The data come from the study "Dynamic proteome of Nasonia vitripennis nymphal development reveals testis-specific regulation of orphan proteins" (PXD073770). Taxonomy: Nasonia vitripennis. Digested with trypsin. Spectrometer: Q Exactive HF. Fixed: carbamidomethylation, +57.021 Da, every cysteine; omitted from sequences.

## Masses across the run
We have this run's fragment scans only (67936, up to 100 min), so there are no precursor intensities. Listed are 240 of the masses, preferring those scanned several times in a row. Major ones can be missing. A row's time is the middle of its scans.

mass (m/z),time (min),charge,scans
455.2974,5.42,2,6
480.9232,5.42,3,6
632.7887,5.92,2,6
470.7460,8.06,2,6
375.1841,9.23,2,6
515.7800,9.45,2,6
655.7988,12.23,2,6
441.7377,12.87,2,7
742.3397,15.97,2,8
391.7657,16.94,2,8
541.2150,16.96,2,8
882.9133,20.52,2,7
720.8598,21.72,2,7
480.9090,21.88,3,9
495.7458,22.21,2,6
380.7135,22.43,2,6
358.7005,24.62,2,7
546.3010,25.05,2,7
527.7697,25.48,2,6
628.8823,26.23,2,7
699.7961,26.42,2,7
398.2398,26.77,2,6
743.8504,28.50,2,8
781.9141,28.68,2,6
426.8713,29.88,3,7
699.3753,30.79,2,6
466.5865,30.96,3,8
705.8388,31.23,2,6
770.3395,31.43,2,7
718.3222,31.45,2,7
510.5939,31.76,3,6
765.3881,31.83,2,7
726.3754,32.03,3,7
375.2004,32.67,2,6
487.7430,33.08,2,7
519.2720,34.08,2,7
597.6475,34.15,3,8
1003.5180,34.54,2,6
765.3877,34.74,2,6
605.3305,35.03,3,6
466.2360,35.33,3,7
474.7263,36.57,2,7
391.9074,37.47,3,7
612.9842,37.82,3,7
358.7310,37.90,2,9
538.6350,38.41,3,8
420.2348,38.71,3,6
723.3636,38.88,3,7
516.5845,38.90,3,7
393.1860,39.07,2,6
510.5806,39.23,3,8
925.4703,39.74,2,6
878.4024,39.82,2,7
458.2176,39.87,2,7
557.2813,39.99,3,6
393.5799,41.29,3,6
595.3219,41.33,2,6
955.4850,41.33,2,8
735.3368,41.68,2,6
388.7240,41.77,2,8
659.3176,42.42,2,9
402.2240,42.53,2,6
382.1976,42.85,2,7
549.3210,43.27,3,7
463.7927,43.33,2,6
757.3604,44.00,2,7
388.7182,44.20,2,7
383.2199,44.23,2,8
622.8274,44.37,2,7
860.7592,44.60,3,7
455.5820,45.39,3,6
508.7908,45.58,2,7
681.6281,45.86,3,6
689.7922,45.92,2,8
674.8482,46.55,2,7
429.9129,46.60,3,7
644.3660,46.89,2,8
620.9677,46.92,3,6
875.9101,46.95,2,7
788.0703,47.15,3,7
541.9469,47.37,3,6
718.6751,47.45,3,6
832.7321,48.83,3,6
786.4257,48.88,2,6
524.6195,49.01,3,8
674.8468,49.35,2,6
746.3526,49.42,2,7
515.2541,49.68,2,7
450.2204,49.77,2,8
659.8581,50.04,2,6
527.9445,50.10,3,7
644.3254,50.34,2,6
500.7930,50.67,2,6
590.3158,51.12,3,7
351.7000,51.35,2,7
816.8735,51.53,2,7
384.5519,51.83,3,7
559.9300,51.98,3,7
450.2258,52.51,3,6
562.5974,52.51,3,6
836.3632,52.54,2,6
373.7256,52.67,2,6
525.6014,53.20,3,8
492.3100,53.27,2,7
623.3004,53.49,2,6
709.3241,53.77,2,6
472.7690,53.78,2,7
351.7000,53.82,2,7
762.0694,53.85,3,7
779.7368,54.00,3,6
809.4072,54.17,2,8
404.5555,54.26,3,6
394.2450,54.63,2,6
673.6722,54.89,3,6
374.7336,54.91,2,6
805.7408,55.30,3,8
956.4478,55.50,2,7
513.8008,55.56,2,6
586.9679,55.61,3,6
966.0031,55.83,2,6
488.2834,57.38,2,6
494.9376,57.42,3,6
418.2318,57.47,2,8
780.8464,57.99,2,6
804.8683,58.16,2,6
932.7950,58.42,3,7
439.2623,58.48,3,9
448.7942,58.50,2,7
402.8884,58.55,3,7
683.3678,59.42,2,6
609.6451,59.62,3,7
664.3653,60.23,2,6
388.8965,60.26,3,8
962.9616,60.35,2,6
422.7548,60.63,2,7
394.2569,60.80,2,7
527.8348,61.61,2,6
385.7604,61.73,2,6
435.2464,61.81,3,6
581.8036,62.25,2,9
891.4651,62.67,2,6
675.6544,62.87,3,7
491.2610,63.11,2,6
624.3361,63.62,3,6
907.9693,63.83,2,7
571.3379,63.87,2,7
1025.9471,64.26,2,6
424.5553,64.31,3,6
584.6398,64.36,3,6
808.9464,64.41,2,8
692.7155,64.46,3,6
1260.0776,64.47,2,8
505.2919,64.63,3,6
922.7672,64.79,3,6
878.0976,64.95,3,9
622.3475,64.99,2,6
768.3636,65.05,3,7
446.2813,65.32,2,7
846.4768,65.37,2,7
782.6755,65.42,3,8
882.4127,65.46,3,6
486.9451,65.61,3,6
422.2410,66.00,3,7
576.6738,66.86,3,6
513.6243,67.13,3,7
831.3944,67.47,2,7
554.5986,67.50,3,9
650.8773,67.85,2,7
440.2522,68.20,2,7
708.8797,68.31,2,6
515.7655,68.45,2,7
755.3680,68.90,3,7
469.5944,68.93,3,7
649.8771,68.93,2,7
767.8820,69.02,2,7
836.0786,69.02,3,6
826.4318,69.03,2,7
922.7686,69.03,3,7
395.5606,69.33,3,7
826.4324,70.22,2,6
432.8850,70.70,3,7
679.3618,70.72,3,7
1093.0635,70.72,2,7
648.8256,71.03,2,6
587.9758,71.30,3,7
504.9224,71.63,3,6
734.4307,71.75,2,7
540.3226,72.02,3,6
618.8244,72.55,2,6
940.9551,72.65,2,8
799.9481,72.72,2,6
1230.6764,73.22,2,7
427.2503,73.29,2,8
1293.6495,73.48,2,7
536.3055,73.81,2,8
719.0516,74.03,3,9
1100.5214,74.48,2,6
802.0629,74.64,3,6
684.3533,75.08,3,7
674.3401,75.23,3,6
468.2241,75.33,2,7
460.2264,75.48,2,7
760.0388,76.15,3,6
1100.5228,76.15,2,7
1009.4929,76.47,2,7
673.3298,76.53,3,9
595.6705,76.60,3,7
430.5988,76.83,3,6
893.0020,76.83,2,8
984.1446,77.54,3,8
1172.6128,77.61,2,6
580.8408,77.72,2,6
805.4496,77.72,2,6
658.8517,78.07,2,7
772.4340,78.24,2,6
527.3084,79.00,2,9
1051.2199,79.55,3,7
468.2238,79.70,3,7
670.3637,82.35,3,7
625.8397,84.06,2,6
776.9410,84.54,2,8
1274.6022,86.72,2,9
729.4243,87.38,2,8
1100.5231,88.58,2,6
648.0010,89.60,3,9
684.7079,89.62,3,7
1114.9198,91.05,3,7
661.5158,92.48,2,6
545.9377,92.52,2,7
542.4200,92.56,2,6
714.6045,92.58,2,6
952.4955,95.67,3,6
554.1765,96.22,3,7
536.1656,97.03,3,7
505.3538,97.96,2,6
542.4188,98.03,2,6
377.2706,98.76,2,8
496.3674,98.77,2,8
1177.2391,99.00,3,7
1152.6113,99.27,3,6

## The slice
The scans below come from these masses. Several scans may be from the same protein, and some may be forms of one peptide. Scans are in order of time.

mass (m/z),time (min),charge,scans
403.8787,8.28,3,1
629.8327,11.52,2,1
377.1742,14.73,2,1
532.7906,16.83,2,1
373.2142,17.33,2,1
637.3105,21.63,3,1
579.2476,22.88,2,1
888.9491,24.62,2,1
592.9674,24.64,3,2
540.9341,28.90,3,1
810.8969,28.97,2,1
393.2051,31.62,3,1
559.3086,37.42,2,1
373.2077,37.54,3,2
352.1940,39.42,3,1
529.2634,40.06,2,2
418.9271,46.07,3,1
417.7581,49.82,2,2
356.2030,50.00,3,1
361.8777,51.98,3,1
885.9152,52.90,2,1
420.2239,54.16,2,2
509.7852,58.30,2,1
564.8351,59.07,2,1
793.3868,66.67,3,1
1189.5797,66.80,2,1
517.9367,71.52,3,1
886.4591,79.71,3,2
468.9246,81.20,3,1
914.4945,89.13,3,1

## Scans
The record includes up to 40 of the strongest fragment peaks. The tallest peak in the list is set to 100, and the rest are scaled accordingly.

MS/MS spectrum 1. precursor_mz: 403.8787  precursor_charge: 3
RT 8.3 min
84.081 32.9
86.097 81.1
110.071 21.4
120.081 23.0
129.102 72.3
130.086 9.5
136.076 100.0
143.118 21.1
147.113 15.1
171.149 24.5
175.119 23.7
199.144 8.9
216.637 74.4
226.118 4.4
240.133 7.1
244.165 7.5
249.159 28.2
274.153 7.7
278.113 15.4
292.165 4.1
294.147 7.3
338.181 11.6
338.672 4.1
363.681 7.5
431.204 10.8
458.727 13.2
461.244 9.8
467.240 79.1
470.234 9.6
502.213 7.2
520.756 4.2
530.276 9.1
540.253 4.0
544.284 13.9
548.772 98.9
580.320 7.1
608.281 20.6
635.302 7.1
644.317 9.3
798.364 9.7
Candidate sequences:
#1 IYKEEDTRR (99%)
Source protein: DNA topoisomerase 2 (A0A7M7QZ82)
Assignments:
  175.119 y1
  216.637 y3²⁺
  274.153 y4²⁺
  338.672 y5²⁺
  467.240 y7²⁺
  548.772 y8²⁺
  458.727 y7-NH3²⁺
  540.253 y8-NH3²⁺
  431.204 b7-H2O²⁺
  249.159 a2
  292.165 YK internal
  502.213 KEED internal
  84.081 K-NH3 immonium
  86.097 L/I immonium
  136.076 Y immonium

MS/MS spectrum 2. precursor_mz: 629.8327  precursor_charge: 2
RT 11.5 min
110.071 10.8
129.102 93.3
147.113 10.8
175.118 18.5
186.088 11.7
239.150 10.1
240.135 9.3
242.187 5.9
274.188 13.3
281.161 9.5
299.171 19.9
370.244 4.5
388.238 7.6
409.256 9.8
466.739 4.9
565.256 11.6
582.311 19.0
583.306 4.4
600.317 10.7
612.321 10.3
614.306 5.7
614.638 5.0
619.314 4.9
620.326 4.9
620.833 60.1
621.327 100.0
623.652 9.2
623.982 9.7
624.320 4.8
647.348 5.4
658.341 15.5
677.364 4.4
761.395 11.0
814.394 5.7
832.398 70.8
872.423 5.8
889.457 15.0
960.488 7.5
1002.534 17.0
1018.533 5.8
Candidate sequences:
#1 QGLKPGACQTAK (90%)
Source protein: Dipeptidase (100113490, A0A7M7QBC7)
Assignments:
  147.113 y1
  832.398 y8
  960.488 y9
  186.088 b2
  299.171 b3
  129.102 y1-H2O
  814.394 y8-H2O
  281.161 b3-H2O
  409.256 b4-H2O
  242.187 LK internal

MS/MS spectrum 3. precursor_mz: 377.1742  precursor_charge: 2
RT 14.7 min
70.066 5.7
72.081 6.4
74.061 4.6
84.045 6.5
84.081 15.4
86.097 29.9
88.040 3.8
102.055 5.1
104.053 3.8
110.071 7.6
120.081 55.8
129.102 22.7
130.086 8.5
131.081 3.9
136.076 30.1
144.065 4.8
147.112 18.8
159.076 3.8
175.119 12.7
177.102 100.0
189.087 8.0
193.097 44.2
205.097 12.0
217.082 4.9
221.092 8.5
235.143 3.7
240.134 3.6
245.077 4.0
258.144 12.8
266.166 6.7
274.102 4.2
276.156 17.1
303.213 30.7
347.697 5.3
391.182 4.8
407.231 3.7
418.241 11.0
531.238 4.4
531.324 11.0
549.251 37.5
Candidate sequences:
#1 GFGTDEK (95%)
Source protein: Annexin (100113651, A0A7M7GD71)
Assignments:
  147.112 y1
  276.156 y2
  391.182 y3
  549.251 y5
  205.097 b2
  129.102 y1-H2O
  130.086 y1-NH3
  258.144 y2-H2O
  531.238 y5-H2O
  177.102 a2
  131.081 GT-CO internal
  159.076 GT internal
  189.087 TD-CO internal
  217.082 TD internal
  245.077 DE internal
  274.102 GTD internal
  74.061 T immonium
  84.045 E-H2O immonium
  84.081 K-NH3 immonium
  88.040 D immonium
  102.055 E immonium
  120.081 F immonium

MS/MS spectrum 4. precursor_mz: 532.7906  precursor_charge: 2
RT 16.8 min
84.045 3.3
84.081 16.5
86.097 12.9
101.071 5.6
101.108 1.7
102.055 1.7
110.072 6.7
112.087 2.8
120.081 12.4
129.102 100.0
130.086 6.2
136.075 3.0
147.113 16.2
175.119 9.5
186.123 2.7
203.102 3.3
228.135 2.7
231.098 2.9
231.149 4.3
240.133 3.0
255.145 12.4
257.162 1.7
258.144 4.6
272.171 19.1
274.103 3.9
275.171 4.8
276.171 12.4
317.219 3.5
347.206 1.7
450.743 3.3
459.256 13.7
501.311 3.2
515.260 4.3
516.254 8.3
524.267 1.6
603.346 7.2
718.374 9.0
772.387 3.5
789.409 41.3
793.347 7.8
Candidate sequences:
#1 FKADSQLQK (99%)
Source protein: DNA topoisomerase 2 (A0A7M7QZ82)
Assignments:
  147.113 y1
  275.171 y2
  603.346 y5
  718.374 y6
  789.409 y7
  459.256 y8²⁺
  276.171 b2
  347.206 b3
  129.102 y1-H2O
  130.086 y1-NH3
  257.162 y2-H2O
  258.144 y2-NH3
  450.743 y8-NH3²⁺
  274.103 ADS internal
  84.045 Q-NH3 immonium
  84.081 K-NH3 immonium
  86.097 L/I immonium
  101.071 Q immonium
  101.108 K immonium
  120.081 F immonium

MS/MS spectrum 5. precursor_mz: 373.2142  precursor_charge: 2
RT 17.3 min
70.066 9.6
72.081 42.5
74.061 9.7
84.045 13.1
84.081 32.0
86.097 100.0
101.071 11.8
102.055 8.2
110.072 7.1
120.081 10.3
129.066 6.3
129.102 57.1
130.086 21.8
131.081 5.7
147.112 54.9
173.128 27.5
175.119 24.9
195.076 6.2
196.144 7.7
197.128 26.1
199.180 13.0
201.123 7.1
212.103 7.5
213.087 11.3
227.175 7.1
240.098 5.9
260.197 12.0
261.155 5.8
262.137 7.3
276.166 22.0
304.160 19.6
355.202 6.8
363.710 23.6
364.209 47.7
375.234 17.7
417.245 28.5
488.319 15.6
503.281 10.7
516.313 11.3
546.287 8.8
Candidate sequences:
#1 GATIGAAGK (50%)
Assignments:
  147.112 y1
  516.313 y6
  129.066 b2
  129.102 y1-H2O
  130.086 y1-NH3
  212.103 b3-H2O
  101.071 a2
  364.209 p-H2O²⁺
  74.061 T immonium
  84.081 K-NH3 immonium
  86.097 L/I immonium

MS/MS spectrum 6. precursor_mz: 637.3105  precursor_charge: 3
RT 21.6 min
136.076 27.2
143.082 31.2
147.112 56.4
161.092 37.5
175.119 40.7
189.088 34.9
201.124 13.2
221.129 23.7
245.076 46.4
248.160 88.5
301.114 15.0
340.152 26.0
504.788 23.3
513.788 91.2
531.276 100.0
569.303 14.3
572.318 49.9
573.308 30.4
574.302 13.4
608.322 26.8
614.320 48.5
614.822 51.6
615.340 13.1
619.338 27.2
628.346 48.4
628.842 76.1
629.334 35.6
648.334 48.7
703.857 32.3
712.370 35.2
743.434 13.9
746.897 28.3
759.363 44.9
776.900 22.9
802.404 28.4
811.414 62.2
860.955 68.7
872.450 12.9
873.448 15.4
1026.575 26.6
Candidate sequences:
#1 EDLEQSANHNKIPADTK (99%)
Source protein: PDZ domain-containing protein (A0A7M7M261)
Assignments:
  147.112 y1
  248.160 y2
  531.276 y5
  569.303 y10²⁺
  648.334 y12²⁺
  712.370 y13²⁺
  245.076 b2
  703.857 y13-NH3²⁺
  340.152 b3-H2O

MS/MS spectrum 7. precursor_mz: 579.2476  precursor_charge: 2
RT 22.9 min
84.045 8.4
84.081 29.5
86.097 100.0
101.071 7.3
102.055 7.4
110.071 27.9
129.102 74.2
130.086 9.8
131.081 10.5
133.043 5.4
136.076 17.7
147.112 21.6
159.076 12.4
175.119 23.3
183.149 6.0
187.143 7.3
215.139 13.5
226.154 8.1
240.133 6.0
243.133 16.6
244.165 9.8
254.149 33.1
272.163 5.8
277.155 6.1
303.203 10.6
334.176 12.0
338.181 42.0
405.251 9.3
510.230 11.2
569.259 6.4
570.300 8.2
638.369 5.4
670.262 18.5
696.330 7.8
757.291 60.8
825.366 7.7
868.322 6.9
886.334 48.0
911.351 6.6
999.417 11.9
Candidate sequences:
#1 GTIESCGDYR (99%)
Source protein: DNA topoisomerase 2 (A0A7M7QZ82)
Assignments:
  175.119 y1
  338.181 y2
  510.230 y4
  670.262 y5
  757.291 y6
  886.334 y7
  999.417 y8
  159.076 b2
  272.163 b3
  868.322 y7-H2O
  254.149 b3-H2O
  131.081 a2
  244.165 a3
  187.143 TI-CO internal
  215.139 TI internal
  243.133 IE internal
  84.045 E-H2O immonium
  86.097 L/I immonium
  102.055 E immonium
  133.043 C(cam) immonium
  136.076 Y immonium

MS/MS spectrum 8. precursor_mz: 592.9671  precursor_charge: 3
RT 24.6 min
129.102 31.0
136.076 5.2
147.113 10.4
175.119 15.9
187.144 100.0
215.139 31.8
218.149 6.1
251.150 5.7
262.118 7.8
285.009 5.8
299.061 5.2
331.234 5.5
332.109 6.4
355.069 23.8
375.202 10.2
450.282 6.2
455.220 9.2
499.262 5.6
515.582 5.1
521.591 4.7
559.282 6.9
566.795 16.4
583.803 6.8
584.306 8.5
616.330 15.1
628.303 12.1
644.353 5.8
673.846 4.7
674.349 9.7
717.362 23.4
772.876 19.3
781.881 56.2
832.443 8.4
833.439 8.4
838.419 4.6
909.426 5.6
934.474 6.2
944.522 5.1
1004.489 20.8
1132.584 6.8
Candidate sequences:
#1 TLESDVKGDTSGHFKR (99%)
Source protein: Annexin (100113651, A0A7M7GD71)
Assignments:
  175.119 y1
  450.282 y3
  832.443 y7
  1004.489 y9
  1132.584 y10
  566.795 y10²⁺
  616.330 y11²⁺
  673.846 y12²⁺
  717.362 y13²⁺
  781.881 y14²⁺
  521.591 y14³⁺
  838.419 y15²⁺
  559.282 y15³⁺
  215.139 b2
  772.876 y14-H2O²⁺
  187.144 a2
  332.109 ESD internal
  833.439 y7 13C

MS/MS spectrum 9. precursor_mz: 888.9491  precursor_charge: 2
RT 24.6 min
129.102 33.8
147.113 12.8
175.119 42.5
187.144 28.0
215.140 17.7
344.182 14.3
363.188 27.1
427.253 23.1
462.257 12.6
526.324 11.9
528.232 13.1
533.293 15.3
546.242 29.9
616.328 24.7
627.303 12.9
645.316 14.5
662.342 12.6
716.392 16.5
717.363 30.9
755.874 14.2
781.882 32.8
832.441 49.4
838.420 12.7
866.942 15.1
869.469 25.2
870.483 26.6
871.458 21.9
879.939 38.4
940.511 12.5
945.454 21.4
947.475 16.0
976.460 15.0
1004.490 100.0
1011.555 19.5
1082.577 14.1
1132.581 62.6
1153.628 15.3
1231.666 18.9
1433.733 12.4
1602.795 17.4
Same neutral mass as scan 8, at another charge and at about the same time. Shared peaks include that scan's y1, y7, y9, y10, y11²⁺, y13²⁺, y14²⁺ and y15²⁺.
Candidate sequences:
#1 TLESDVKGDTSGHFKR (99%)
Source protein: Annexin (100113651, A0A7M7GD71)
Assignments:
  175.119 y1
  832.441 y7
  947.475 y8
  1004.490 y9
  1132.581 y10
  1231.666 y11
  616.328 y11²⁺
  1433.733 y13
  717.363 y13²⁺
  781.882 y14²⁺
  838.420 y15²⁺
  215.140 b2
  344.182 b3
  546.242 b5
  645.316 b6
  945.454 b9
  1602.795 b15
  528.232 b5-H2O
  627.303 b6-H2O
  187.144 a2
  879.939 p-H2O²⁺

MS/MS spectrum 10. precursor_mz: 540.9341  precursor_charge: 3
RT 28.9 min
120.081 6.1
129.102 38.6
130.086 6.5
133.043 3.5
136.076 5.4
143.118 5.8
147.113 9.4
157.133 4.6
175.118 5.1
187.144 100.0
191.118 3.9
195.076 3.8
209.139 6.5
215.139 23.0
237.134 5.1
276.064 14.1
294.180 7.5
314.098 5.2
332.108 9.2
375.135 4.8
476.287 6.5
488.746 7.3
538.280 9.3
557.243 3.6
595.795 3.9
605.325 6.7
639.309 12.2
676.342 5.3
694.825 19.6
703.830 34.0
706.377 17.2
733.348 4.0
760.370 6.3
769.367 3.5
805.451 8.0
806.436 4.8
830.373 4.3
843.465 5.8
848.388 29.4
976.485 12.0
Against scan 8, this peptide measures about 156.10 Da lighter. Recurring here: that scan's b2. Shifted by that mass, divided by the ion's charge: that scan's y3 to 294.180 (y2 here), y7 to 676.342 (y6 here), y9 to 848.388 (y8 here), y10 to 976.485 (y9 here), y10²⁺ to 488.746 (y9²⁺ here).
Candidate sequences:
#1 TLESDVKGDTSGHFK (99%)
Source protein: Annexin (100113651, A0A7M7GD71)
Assignments:
  147.113 y1
  294.180 y2
  676.342 y6
  848.388 y8
  976.485 y9
  488.746 y9²⁺
  538.280 y10²⁺
  595.795 y11²⁺
  639.309 y12²⁺
  703.830 y13²⁺
  760.370 y14²⁺
  215.139 b2
  129.102 y1-H2O
  130.086 y1-NH3
  830.373 y8-H2O
  694.825 y13-H2O²⁺
  187.144 a2
  314.098 ESD-H2O internal
  332.108 ESD internal
  120.081 F immonium

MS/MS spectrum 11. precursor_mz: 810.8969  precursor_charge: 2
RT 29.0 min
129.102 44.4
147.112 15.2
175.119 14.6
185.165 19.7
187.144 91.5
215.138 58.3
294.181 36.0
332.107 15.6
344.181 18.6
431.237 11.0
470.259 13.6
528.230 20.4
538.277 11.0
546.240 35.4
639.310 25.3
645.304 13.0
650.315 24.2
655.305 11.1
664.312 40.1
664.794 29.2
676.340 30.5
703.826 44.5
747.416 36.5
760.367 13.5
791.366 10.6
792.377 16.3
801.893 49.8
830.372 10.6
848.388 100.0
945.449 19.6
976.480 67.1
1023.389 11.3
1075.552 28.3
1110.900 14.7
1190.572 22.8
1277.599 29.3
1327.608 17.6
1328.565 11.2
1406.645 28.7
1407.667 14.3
Same neutral mass as scan 10, at another charge and at about the same time. Recurring here: that scan's y2, y6, y8, y9, y10²⁺, y12²⁺, y13²⁺ and y14²⁺.
Candidate sequences:
#1 TLESDVKGDTSGHFK (99%)
Source protein: Annexin (100113651, A0A7M7GD71)
Assignments:
  147.112 y1
  294.181 y2
  431.237 y3
  676.340 y6
  791.366 y7
  848.388 y8
  976.480 y9
  1075.552 y10
  538.277 y10²⁺
  1277.599 y12
  639.310 y12²⁺
  1406.645 y13
  703.826 y13²⁺
  760.367 y14²⁺
  215.138 b2
  344.181 b3
  546.240 b5
  645.304 b6
  945.449 b9
  1327.608 b13
  664.312 b13²⁺
  129.102 y1-H2O
  830.372 y8-H2O
  528.230 b5-H2O
  655.305 b13-H2O²⁺
  187.144 a2
  801.893 p-H2O²⁺
  332.107 ESD internal

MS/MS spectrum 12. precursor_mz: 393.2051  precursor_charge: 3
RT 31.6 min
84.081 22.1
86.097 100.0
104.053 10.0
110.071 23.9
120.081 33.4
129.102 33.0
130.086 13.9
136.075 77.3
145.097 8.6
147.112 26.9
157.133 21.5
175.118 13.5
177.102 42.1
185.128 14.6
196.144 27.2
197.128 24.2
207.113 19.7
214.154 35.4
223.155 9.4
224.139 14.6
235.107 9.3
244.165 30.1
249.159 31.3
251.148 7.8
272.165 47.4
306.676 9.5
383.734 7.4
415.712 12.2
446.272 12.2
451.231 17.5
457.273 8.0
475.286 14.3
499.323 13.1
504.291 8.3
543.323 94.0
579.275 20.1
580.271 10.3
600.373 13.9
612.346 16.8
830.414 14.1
Candidate sequences:
#1 LYASMHGIGTK (99%)
Source protein: Annexin (100113651, A0A7M7GD71)
Assignments:
  147.112 y1
  475.286 y5
  612.346 y6
  306.676 y6²⁺
  830.414 y8
  415.712 y8²⁺
  451.231 y9²⁺
  129.102 y1-H2O
  130.086 y1-NH3
  457.273 y5-H2O
  249.159 a2
  84.081 K-NH3 immonium
  86.097 L/I immonium
  104.053 M immonium
  110.071 H immonium
  136.075 Y immonium

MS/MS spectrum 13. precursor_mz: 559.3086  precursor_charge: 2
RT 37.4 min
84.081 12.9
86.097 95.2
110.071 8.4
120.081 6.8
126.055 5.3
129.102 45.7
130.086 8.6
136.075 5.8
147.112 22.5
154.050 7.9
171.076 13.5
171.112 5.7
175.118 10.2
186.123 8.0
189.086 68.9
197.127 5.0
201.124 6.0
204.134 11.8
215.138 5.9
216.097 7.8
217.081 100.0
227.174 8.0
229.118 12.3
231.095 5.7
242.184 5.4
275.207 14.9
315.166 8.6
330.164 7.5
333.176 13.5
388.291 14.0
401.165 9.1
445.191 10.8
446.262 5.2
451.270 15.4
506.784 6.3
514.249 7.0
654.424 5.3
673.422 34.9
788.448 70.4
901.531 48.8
Candidate sequences:
#1 SEIDLGDIKK (99%)
Source protein: Annexin (100113651, A0A7M7GD71)
Assignments:
  147.112 y1
  275.207 y2
  388.291 y3
  673.422 y6
  788.448 y7
  901.531 y8
  451.270 y8²⁺
  217.081 b2
  330.164 b3
  445.191 b4
  129.102 y1-H2O
  130.086 y1-NH3
  506.784 y9-H2O²⁺
  189.086 a2
  171.112 LG internal
  201.124 ID-CO internal
  229.118 ID internal
  242.184 IK internal
  401.165 DLGD internal
  84.081 K-NH3 immonium
  86.097 L/I immonium

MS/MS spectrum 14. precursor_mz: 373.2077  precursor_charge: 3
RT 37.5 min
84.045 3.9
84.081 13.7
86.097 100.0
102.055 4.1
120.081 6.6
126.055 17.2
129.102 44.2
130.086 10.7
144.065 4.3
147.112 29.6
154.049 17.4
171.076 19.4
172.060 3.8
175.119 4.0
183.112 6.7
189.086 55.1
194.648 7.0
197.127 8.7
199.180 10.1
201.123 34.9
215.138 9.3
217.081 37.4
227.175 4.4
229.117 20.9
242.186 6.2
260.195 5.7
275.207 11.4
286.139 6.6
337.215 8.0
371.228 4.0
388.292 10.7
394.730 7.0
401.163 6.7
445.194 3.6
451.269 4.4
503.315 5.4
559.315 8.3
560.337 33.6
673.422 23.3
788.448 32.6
Same neutral mass as scan 13, in a different charge state and at about the same time. Shared peaks include scan 13's b2, b4, y1, y2, y3, y6, y7 and y8²⁺.
Candidate sequences:
#1 SEIDLGDIKK (99%)
Source protein: Annexin (100113651, A0A7M7GD71)
Assignments:
  147.112 y1
  275.207 y2
  388.292 y3
  194.648 y3²⁺
  503.315 y4
  560.337 y5
  673.422 y6
  337.215 y6²⁺
  788.448 y7
  394.730 y7²⁺
  451.269 y8²⁺
  217.081 b2
  445.194 b4
  129.102 y1-H2O
  130.086 y1-NH3
  189.086 a2
  201.123 ID-CO internal
  229.117 ID internal
  242.186 IK internal
  286.139 DLG internal
  401.163 DLGD internal
  84.045 E-H2O immonium
  84.081 K-NH3 immonium
  86.097 L/I immonium
  102.055 E immonium

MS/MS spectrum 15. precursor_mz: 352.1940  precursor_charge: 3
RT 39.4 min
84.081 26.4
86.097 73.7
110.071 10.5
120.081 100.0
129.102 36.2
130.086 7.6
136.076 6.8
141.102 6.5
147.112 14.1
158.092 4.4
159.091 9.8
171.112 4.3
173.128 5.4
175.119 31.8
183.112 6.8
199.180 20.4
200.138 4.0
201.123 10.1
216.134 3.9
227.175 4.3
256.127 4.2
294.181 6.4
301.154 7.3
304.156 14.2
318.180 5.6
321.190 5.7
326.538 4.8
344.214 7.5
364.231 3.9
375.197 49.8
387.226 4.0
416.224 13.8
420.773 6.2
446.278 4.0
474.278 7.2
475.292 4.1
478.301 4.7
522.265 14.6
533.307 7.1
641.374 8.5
Candidate sequences:
#1 SKIGFFAER (98%)
Source protein: Annexin (100113651, A0A7M7GD71)
Assignments:
  175.119 y1
  375.197 y3
  522.265 y4
  216.134 b2
  533.307 b5
  158.092 y1-NH3
  171.112 IG internal
  318.180 IGF internal
  446.278 KIGF internal
  84.081 K-NH3 immonium
  86.097 L/I immonium
  120.081 F immonium

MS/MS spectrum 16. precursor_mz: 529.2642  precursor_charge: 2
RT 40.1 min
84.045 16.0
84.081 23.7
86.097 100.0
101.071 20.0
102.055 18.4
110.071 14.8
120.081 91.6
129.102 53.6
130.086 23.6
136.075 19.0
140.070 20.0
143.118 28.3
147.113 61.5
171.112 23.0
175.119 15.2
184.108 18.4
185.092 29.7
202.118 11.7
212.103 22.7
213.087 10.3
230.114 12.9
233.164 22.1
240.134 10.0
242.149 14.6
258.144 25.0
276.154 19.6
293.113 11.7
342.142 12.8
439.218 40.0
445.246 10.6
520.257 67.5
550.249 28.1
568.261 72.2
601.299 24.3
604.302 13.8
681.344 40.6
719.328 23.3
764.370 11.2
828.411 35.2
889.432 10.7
Candidate sequences:
#1 QTFIEYEK (99%)
Source protein: Annexin (100113651, A0A7M7GD71)
Assignments:
  147.113 y1
  276.154 y2
  439.218 y3
  568.261 y4
  681.344 y5
  828.411 y6
  230.114 b2
  129.102 y1-H2O
  130.086 y1-NH3
  258.144 y2-H2O
  550.249 y4-H2O
  212.103 b2-H2O
  213.087 b2-NH3
  601.299 b5-H2O
  101.071 a1
  202.118 a2
  520.257 p-H2O²⁺
  293.113 EY internal
  84.045 E-H2O immonium
  84.081 K-NH3 immonium
  86.097 L/I immonium
  102.055 E immonium
  120.081 F immonium
  136.075 Y immonium

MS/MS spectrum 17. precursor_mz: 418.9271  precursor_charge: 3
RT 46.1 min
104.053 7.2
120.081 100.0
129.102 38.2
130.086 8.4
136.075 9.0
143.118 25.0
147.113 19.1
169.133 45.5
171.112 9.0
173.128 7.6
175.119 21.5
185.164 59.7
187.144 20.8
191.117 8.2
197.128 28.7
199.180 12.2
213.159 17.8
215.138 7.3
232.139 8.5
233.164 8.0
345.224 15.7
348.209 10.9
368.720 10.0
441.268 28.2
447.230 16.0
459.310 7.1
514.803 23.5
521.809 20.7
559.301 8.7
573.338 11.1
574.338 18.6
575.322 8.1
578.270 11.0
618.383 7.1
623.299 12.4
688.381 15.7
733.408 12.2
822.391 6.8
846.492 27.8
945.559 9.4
Candidate sequences:
#1 IVPVIDTELKK (99%)
Source protein: DNA topoisomerase 2 (A0A7M7QZ82)
Assignments:
  147.113 y1
  618.383 y5
  733.408 y6
  846.492 y7
  945.559 y8
  521.809 y9²⁺
  348.209 y9³⁺
  213.159 b2
  129.102 y1-H2O
  130.086 y1-NH3
  185.164 a2

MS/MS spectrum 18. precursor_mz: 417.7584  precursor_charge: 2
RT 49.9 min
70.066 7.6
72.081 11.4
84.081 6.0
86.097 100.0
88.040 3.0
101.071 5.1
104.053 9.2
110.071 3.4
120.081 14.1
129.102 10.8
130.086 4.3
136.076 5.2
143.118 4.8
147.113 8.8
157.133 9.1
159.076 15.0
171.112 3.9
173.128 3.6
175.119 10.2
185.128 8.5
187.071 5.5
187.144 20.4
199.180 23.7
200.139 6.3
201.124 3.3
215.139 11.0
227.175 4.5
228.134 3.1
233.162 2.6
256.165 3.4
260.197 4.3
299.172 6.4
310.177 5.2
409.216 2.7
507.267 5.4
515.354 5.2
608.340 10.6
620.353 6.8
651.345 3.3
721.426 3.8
Candidate sequences:
#1 ILGLQYK (95%)
Source protein: DNA topoisomerase 2 (A0A7M7QZ82)
Assignments:
  147.113 y1
  310.177 y2
  608.340 y5
  721.426 y6
  227.175 b2
  129.102 y1-H2O
  130.086 y1-NH3
  199.180 a2
  143.118 LG-CO internal
  171.112 LG internal
  299.172 GLQ internal
  84.081 K-NH3 immonium
  86.097 L/I immonium
  101.071 Q immonium
  136.076 Y immonium

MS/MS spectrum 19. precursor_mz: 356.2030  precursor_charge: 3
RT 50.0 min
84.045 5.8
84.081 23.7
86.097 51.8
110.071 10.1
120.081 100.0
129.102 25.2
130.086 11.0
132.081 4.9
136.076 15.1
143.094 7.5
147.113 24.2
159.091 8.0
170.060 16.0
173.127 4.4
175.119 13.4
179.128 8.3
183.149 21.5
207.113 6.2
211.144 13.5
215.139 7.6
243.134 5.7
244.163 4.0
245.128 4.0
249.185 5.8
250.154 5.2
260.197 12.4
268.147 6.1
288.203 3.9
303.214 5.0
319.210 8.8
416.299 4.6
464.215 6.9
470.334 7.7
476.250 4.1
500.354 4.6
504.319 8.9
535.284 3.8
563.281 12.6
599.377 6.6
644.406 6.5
Candidate sequences:
#1 DKYGVFPLK (99%)
Source protein: DNA topoisomerase 2 (A0A7M7QZ82)
Assignments:
  147.113 y1
  260.197 y2
  179.128 y3²⁺
  504.319 y4
  464.215 b4
  563.281 b5
  129.102 y1-H2O
  130.086 y1-NH3
  535.284 a5
  183.149 PL-CO internal
  211.144 PL internal
  245.128 FP internal
  84.081 K-NH3 immonium
  86.097 L/I immonium
  120.081 F immonium
  136.076 Y immonium

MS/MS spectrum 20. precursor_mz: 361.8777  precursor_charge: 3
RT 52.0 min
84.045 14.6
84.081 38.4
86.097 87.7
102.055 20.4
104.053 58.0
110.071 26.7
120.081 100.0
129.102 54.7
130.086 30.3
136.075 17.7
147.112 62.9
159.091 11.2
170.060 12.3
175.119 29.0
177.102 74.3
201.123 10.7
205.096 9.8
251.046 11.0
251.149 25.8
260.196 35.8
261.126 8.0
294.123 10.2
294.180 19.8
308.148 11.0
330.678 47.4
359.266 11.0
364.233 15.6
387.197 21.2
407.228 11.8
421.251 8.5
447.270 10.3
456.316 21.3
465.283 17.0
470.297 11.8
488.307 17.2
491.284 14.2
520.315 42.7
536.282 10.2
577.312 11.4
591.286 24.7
Candidate sequences:
#1 LHLTMEVLK (99%)
Source protein: PDZ domain-containing protein (A0A7M7M261)
Assignments:
  147.112 y1
  260.196 y2
  359.266 y3
  488.307 y4
  251.149 b2
  364.233 b3
  465.283 b4
  129.102 y1-H2O
  130.086 y1-NH3
  470.297 y4-H2O
  447.270 b4-H2O
  84.045 E-H2O immonium
  84.081 K-NH3 immonium
  86.097 L/I immonium
  102.055 E immonium
  104.053 M immonium
  110.071 H immonium

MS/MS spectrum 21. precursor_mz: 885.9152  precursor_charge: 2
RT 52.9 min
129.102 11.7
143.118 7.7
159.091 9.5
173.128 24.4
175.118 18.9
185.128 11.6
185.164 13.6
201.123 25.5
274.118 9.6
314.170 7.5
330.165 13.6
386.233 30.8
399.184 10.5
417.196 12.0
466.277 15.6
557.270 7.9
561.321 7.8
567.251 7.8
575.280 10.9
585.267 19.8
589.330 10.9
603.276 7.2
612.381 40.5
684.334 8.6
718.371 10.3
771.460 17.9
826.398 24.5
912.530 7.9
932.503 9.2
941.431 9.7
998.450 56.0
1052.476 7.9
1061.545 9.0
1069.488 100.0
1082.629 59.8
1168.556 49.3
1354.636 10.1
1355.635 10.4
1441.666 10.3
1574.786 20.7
Candidate sequences:
#1 SLESWVAGDTSGDYKR (99%)
Source protein: Annexin (100113651, A0A7M7GD71)
Assignments:
  175.118 y1
  466.277 y3
  826.398 y7
  941.431 y8
  998.450 y9
  1069.488 y10
  1168.556 y11
  1354.636 y12
  1441.666 y13
  201.123 b2
  330.165 b3
  417.196 b4
  603.276 b5
  399.184 b4-H2O
  585.267 b5-H2O
  684.334 b6-H2O
  173.128 a2
  575.280 a5
  274.118 SW internal
  159.091 W immonium
  1355.635 y12 13C

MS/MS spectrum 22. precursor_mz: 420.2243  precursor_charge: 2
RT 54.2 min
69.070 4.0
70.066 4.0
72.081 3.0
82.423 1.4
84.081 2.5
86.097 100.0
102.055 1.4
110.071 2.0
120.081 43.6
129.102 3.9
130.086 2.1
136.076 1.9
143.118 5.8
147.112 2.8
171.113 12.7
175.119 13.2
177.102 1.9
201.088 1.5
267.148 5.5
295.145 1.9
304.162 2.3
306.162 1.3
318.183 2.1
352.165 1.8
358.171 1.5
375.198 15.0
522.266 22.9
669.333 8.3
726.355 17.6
Compared with scan 15, this peptide measures about 215.13 Da lighter. The peaks in common include scan 15's y1, y3 and y4. Shifted by that mass: scan 15's b5 to 318.183 (b3 here).
Candidate sequences:
#1 IGFFAER (99%)
Source protein: Annexin (100113651, A0A7M7GD71)
Assignments:
  175.119 y1
  304.162 y2
  375.198 y3
  522.266 y4
  669.333 y5
  726.355 y6
  171.113 b2
  318.183 b3
  358.171 y3-NH3
  143.118 a2
  201.088 AE internal
  267.148 FF-CO internal
  295.145 FF internal
  352.165 GFF internal
  86.097 L/I immonium
  102.055 E immonium
  120.081 F immonium

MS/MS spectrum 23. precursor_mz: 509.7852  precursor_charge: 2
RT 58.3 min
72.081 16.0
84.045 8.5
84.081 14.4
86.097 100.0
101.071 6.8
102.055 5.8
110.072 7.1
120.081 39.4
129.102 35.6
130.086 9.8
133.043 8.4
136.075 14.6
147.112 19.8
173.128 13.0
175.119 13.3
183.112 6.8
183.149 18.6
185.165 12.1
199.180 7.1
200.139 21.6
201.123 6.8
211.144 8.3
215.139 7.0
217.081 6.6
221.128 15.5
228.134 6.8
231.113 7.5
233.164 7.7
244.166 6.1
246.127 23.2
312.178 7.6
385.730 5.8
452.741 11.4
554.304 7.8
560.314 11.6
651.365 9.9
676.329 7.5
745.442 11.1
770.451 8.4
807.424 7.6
Candidate sequences:
#1 TFPITLNGR (90%)
Source protein: PDZ domain-containing protein (A0A7M7M261)
Assignments:
  175.119 y1
  770.451 y7
  385.730 y7²⁺
  560.314 b5
  231.113 b2-H2O
  221.128 a2
  86.097 L/I immonium
  120.081 F immonium

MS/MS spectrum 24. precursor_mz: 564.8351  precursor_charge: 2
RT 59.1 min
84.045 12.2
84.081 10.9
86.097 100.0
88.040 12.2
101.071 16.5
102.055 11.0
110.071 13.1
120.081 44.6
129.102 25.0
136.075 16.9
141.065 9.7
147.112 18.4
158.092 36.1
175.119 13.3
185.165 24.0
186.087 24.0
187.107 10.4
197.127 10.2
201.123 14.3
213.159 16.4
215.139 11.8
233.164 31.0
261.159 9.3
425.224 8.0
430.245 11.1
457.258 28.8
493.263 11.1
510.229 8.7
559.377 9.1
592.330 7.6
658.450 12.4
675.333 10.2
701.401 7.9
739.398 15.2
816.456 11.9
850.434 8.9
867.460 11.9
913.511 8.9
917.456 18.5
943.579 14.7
Candidate sequences:
#1 NAGDIVVLTVK (90%)
Source protein: PDZ domain-containing protein (A0A7M7M261)
Assignments:
  147.112 y1
  559.377 y5
  658.450 y6
  943.579 y9
  186.087 b2
  129.102 y1-H2O
  158.092 a2
  84.081 K-NH3 immonium
  86.097 L/I immonium
  88.040 D immonium
Probably co-isolated: FLQFVTGTSK, charge 2, m/z 564.31; its peaks: b2 261.159, y5 493.263, y6 592.330, y7 739.398, y8 867.460

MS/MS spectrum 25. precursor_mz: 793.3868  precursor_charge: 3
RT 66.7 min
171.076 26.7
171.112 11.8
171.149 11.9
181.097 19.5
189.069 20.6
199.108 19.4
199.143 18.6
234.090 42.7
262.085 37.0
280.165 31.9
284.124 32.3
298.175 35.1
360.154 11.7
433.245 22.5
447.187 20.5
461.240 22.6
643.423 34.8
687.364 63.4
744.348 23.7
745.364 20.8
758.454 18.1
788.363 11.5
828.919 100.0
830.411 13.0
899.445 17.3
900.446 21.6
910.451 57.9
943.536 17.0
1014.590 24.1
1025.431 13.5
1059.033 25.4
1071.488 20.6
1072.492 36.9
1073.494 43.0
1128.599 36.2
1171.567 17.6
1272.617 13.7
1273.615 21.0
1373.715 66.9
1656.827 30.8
Candidate sequences:
#1 CTPTVYPADPFDANADAGVLRK (90%)
Source protein: Annexin (100113651, A0A7M7GD71)
Assignments:
  643.423 y6
  758.454 y7
  943.536 y9
  1373.715 y13
  687.364 y13²⁺
  1656.827 y16
  828.919 y16²⁺
  910.451 y17²⁺
  1059.033 y20²⁺
  262.085 b2
  234.090 a2
  171.112 TP-CO internal
  181.097 TP-H2O internal
  199.108 TP internal
  280.165 PTV-H2O internal
  284.124 PAD internal
  298.175 PTV internal
  360.154 DPF internal
  447.187 YPAD internal
  461.240 PTVY internal

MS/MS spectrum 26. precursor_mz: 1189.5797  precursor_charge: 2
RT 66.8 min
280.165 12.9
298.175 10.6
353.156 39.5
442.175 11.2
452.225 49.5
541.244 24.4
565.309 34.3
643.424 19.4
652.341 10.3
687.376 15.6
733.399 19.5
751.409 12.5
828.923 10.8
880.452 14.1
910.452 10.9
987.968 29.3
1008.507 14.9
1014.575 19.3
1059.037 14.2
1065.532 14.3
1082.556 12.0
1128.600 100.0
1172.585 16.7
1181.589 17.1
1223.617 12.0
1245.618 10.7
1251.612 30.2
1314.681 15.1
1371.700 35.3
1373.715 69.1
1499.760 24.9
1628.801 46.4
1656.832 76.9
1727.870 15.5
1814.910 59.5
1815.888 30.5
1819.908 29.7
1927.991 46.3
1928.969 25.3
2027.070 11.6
The same neutral mass as scan 25, in a different charge state and at about the same time. Recurring here: that scan's y6, y13, y16, y16²⁺, y17²⁺ and y20²⁺.
Candidate sequences:
#1 CTPTVYPADPFDANADAGVLRK (90%)
Source protein: Annexin (100113651, A0A7M7GD71)
Assignments:
  643.424 y6
  1014.575 y10
  565.309 y11²⁺
  1373.715 y13
  1656.832 y16
  828.923 y16²⁺
  1819.908 y17
  910.452 y17²⁺
  1059.037 y20²⁺
  442.175 b4-H2O
  541.244 b5-H2O
  280.165 PTV-H2O internal
  298.175 PTV internal

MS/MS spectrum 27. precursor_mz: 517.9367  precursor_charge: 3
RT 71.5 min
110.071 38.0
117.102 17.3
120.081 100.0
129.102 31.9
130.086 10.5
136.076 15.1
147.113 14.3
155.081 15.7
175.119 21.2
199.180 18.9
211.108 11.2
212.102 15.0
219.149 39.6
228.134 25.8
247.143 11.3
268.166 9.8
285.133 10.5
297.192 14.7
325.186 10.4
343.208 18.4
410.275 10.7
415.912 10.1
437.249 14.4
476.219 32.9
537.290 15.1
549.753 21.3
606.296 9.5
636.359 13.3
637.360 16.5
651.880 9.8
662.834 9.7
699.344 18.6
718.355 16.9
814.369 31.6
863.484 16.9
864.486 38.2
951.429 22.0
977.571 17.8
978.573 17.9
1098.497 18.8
Candidate sequences:
#1 VQIIFHDFDVYR (99%)
Source protein: CUB domain-containing protein (A0A7M7QJH2)
Assignments:
  175.119 y1
  437.249 y3
  699.344 y5
  814.369 y6
  951.429 y7
  476.219 y7²⁺
  1098.497 y8
  549.753 y8²⁺
  606.296 y9²⁺
  662.834 y10²⁺
  228.134 b2
  718.355 y11-NH3²⁺
  211.108 b2-NH3
  285.133 FH internal
  110.071 H immonium
  120.081 F immonium
  136.076 Y immonium

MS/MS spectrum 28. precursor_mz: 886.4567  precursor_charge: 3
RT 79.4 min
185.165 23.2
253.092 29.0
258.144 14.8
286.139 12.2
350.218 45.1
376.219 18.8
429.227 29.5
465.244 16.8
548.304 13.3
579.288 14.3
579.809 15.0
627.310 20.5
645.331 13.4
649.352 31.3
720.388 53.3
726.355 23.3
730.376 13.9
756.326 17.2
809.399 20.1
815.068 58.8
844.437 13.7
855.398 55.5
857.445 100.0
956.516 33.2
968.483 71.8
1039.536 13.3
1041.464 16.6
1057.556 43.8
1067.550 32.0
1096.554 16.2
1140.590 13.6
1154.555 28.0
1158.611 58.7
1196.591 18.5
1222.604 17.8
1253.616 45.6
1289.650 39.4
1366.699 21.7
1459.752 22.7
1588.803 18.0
Candidate sequences: unknown
Part of the spectrum fits: VIHDNFEIVEGLMTTVHATTATQK, charge 3, m/z 885.79; its peaks: b3 350.218, y3 376.219, b4 465.244, y5 548.304, b5 579.288, y6 649.352, y7 720.388, b6 726.355, b7 855.398, y8 857.445, y9 956.516, b8 968.483, b9 1067.550, y11 1158.611, b10 1196.591, b11 1253.616, y12 1289.650, b12 1366.699, y14 1459.752, y15 1588.803

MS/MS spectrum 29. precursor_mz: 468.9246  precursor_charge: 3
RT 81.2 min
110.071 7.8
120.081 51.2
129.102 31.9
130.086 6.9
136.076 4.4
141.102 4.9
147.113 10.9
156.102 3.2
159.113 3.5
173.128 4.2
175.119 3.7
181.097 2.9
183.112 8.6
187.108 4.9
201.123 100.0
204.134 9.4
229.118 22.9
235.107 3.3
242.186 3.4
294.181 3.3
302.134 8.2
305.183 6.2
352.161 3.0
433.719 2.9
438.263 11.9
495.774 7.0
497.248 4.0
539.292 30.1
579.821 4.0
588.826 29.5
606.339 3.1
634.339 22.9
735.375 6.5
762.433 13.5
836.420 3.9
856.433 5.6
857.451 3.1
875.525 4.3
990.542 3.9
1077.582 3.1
Candidate sequences:
#1 DLVSDLKSELTGK (99%)
Source protein: Annexin (100113651, A0A7M7GD71)
Assignments:
  147.113 y1
  204.134 y2
  305.183 y3
  634.339 y6
  762.433 y7
  875.525 y8
  438.263 y8²⁺
  990.542 y9
  495.774 y9²⁺
  1077.582 y10
  539.292 y10²⁺
  588.826 y11²⁺
  229.118 b2
  129.102 y1-H2O
  130.086 y1-NH3
  187.108 y2-NH3
  579.821 y11-H2O²⁺
  201.123 a2
  242.186 LK internal
  302.134 VSD internal

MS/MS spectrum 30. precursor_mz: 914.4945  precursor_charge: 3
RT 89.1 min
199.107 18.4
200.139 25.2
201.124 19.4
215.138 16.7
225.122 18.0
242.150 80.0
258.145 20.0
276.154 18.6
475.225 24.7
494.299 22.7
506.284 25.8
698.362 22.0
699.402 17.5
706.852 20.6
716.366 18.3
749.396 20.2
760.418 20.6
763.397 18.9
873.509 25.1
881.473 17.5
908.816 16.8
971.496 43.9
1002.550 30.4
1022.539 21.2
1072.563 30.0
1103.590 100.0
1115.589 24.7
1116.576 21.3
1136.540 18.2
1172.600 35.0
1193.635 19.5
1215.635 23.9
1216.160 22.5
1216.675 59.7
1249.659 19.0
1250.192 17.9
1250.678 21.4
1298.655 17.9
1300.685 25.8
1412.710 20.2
Candidate sequences:
#1 TPLSLWKEDLDNLLTELNKIEEK (99%)
Source protein: DNA topoisomerase 2 (A0A7M7QZ82)
Assignments:
  276.154 y2
  760.418 y6
  873.509 y7
  1002.550 y8
  1103.590 y9
  1216.675 y10
  1022.539 y17²⁺
  1115.589 y18²⁺
  1215.635 y20²⁺
  199.107 b2
  1298.655 b11
  1412.710 b12
  706.852 b12²⁺
  763.397 b13²⁺
  258.145 y2-H2O
  494.299 b5-H2O
  908.816 p-NH3³⁺
  201.124 LS internal
  215.138 LT internal

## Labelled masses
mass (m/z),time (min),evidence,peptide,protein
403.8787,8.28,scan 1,IYKEEDTRR,DNA topoisomerase 2 (A0A7M7QZ82)
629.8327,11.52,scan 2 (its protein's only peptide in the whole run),QGLKPGACQTAK,Dipeptidase (A0A7M7QBC7) (rests on one peptide)
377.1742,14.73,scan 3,GFGTDEK,Annexin (A0A7M7GD71)
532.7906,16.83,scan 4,FKADSQLQK,DNA topoisomerase 2 (A0A7M7QZ82)
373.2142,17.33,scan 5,GATIGAAGK (uncertain),-
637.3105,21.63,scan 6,EDLEQSANHNKIPADTK,PDZ domain-containing protein (A0A7M7M261)
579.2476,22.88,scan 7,GTIESCGDYR,DNA topoisomerase 2 (A0A7M7QZ82)
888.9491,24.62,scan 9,TLESDVKGDTSGHFKR,Annexin (A0A7M7GD71)
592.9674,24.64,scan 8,TLESDVKGDTSGHFKR,Annexin (A0A7M7GD71)
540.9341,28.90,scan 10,TLESDVKGDTSGHFK,Annexin (A0A7M7GD71)
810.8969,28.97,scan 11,TLESDVKGDTSGHFK,Annexin (A0A7M7GD71)
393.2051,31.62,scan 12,LYASMHGIGTK,Annexin (A0A7M7GD71)
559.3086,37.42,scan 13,SEIDLGDIKK,Annexin (A0A7M7GD71)
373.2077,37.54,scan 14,SEIDLGDIKK,Annexin (A0A7M7GD71)
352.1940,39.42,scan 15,SKIGFFAER,Annexin (A0A7M7GD71)
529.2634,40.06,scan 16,QTFIEYEK,Annexin (A0A7M7GD71)
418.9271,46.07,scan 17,IVPVIDTELKK,DNA topoisomerase 2 (A0A7M7QZ82)
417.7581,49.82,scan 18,ILGLQYK,DNA topoisomerase 2 (A0A7M7QZ82)
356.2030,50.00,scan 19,DKYGVFPLK,DNA topoisomerase 2 (A0A7M7QZ82)
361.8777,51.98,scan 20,LHLTMEVLK,PDZ domain-containing protein (A0A7M7M261)
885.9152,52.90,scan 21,SLESWVAGDTSGDYKR,Annexin (A0A7M7GD71)
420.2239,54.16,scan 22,IGFFAER,Annexin (A0A7M7GD71)
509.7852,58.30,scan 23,TFPITLNGR,PDZ domain-containing protein (A0A7M7M261)
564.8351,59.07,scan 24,NAGDIVVLTVK,PDZ domain-containing protein (A0A7M7M261)
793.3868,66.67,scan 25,CTPTVYPADPFDANADAGVLRK,Annexin (A0A7M7GD71)
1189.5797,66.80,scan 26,CTPTVYPADPFDANADAGVLRK,Annexin (A0A7M7GD71)
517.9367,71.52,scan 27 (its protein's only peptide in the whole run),VQIIFHDFDVYR,CUB domain-containing protein (A0A7M7QJH2) (rests on one peptide)
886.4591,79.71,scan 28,not assigned,-
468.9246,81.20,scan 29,DLVSDLKSELTGK,Annexin (A0A7M7GD71)
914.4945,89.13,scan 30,TPLSLWKEDLDNLLTELNKIEEK,DNA topoisomerase 2 (A0A7M7QZ82)

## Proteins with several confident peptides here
- Scans 1, 4, 7, 17, 18, 19 and 30: 7 peptides of DNA topoisomerase 2 (A0A7M7QZ82). These scans cover residues 440-448, 502-510, 536-542, 920-929, 1186-1208 and 1227-1246 of its 1545 residues.
- Scans 3, 8, 9, 10, 11, 12, 13, 14, 15, 16, 21, 22, 25, 26 and 29: 11 peptides of Annexin (100113651, A0A7M7GD71). These scans cover residues 11-32, 36-42, 70-82, 142-157, 214-221, 252-271, 283-292 and 301-316 of its 324 residues.
- Scans 6, 20, 23 and 24: 4 peptides of PDZ domain-containing protein (A0A7M7M261). These scans cover residues 63-71, 75-91, 164-174 and 435-443 of its 535 residues.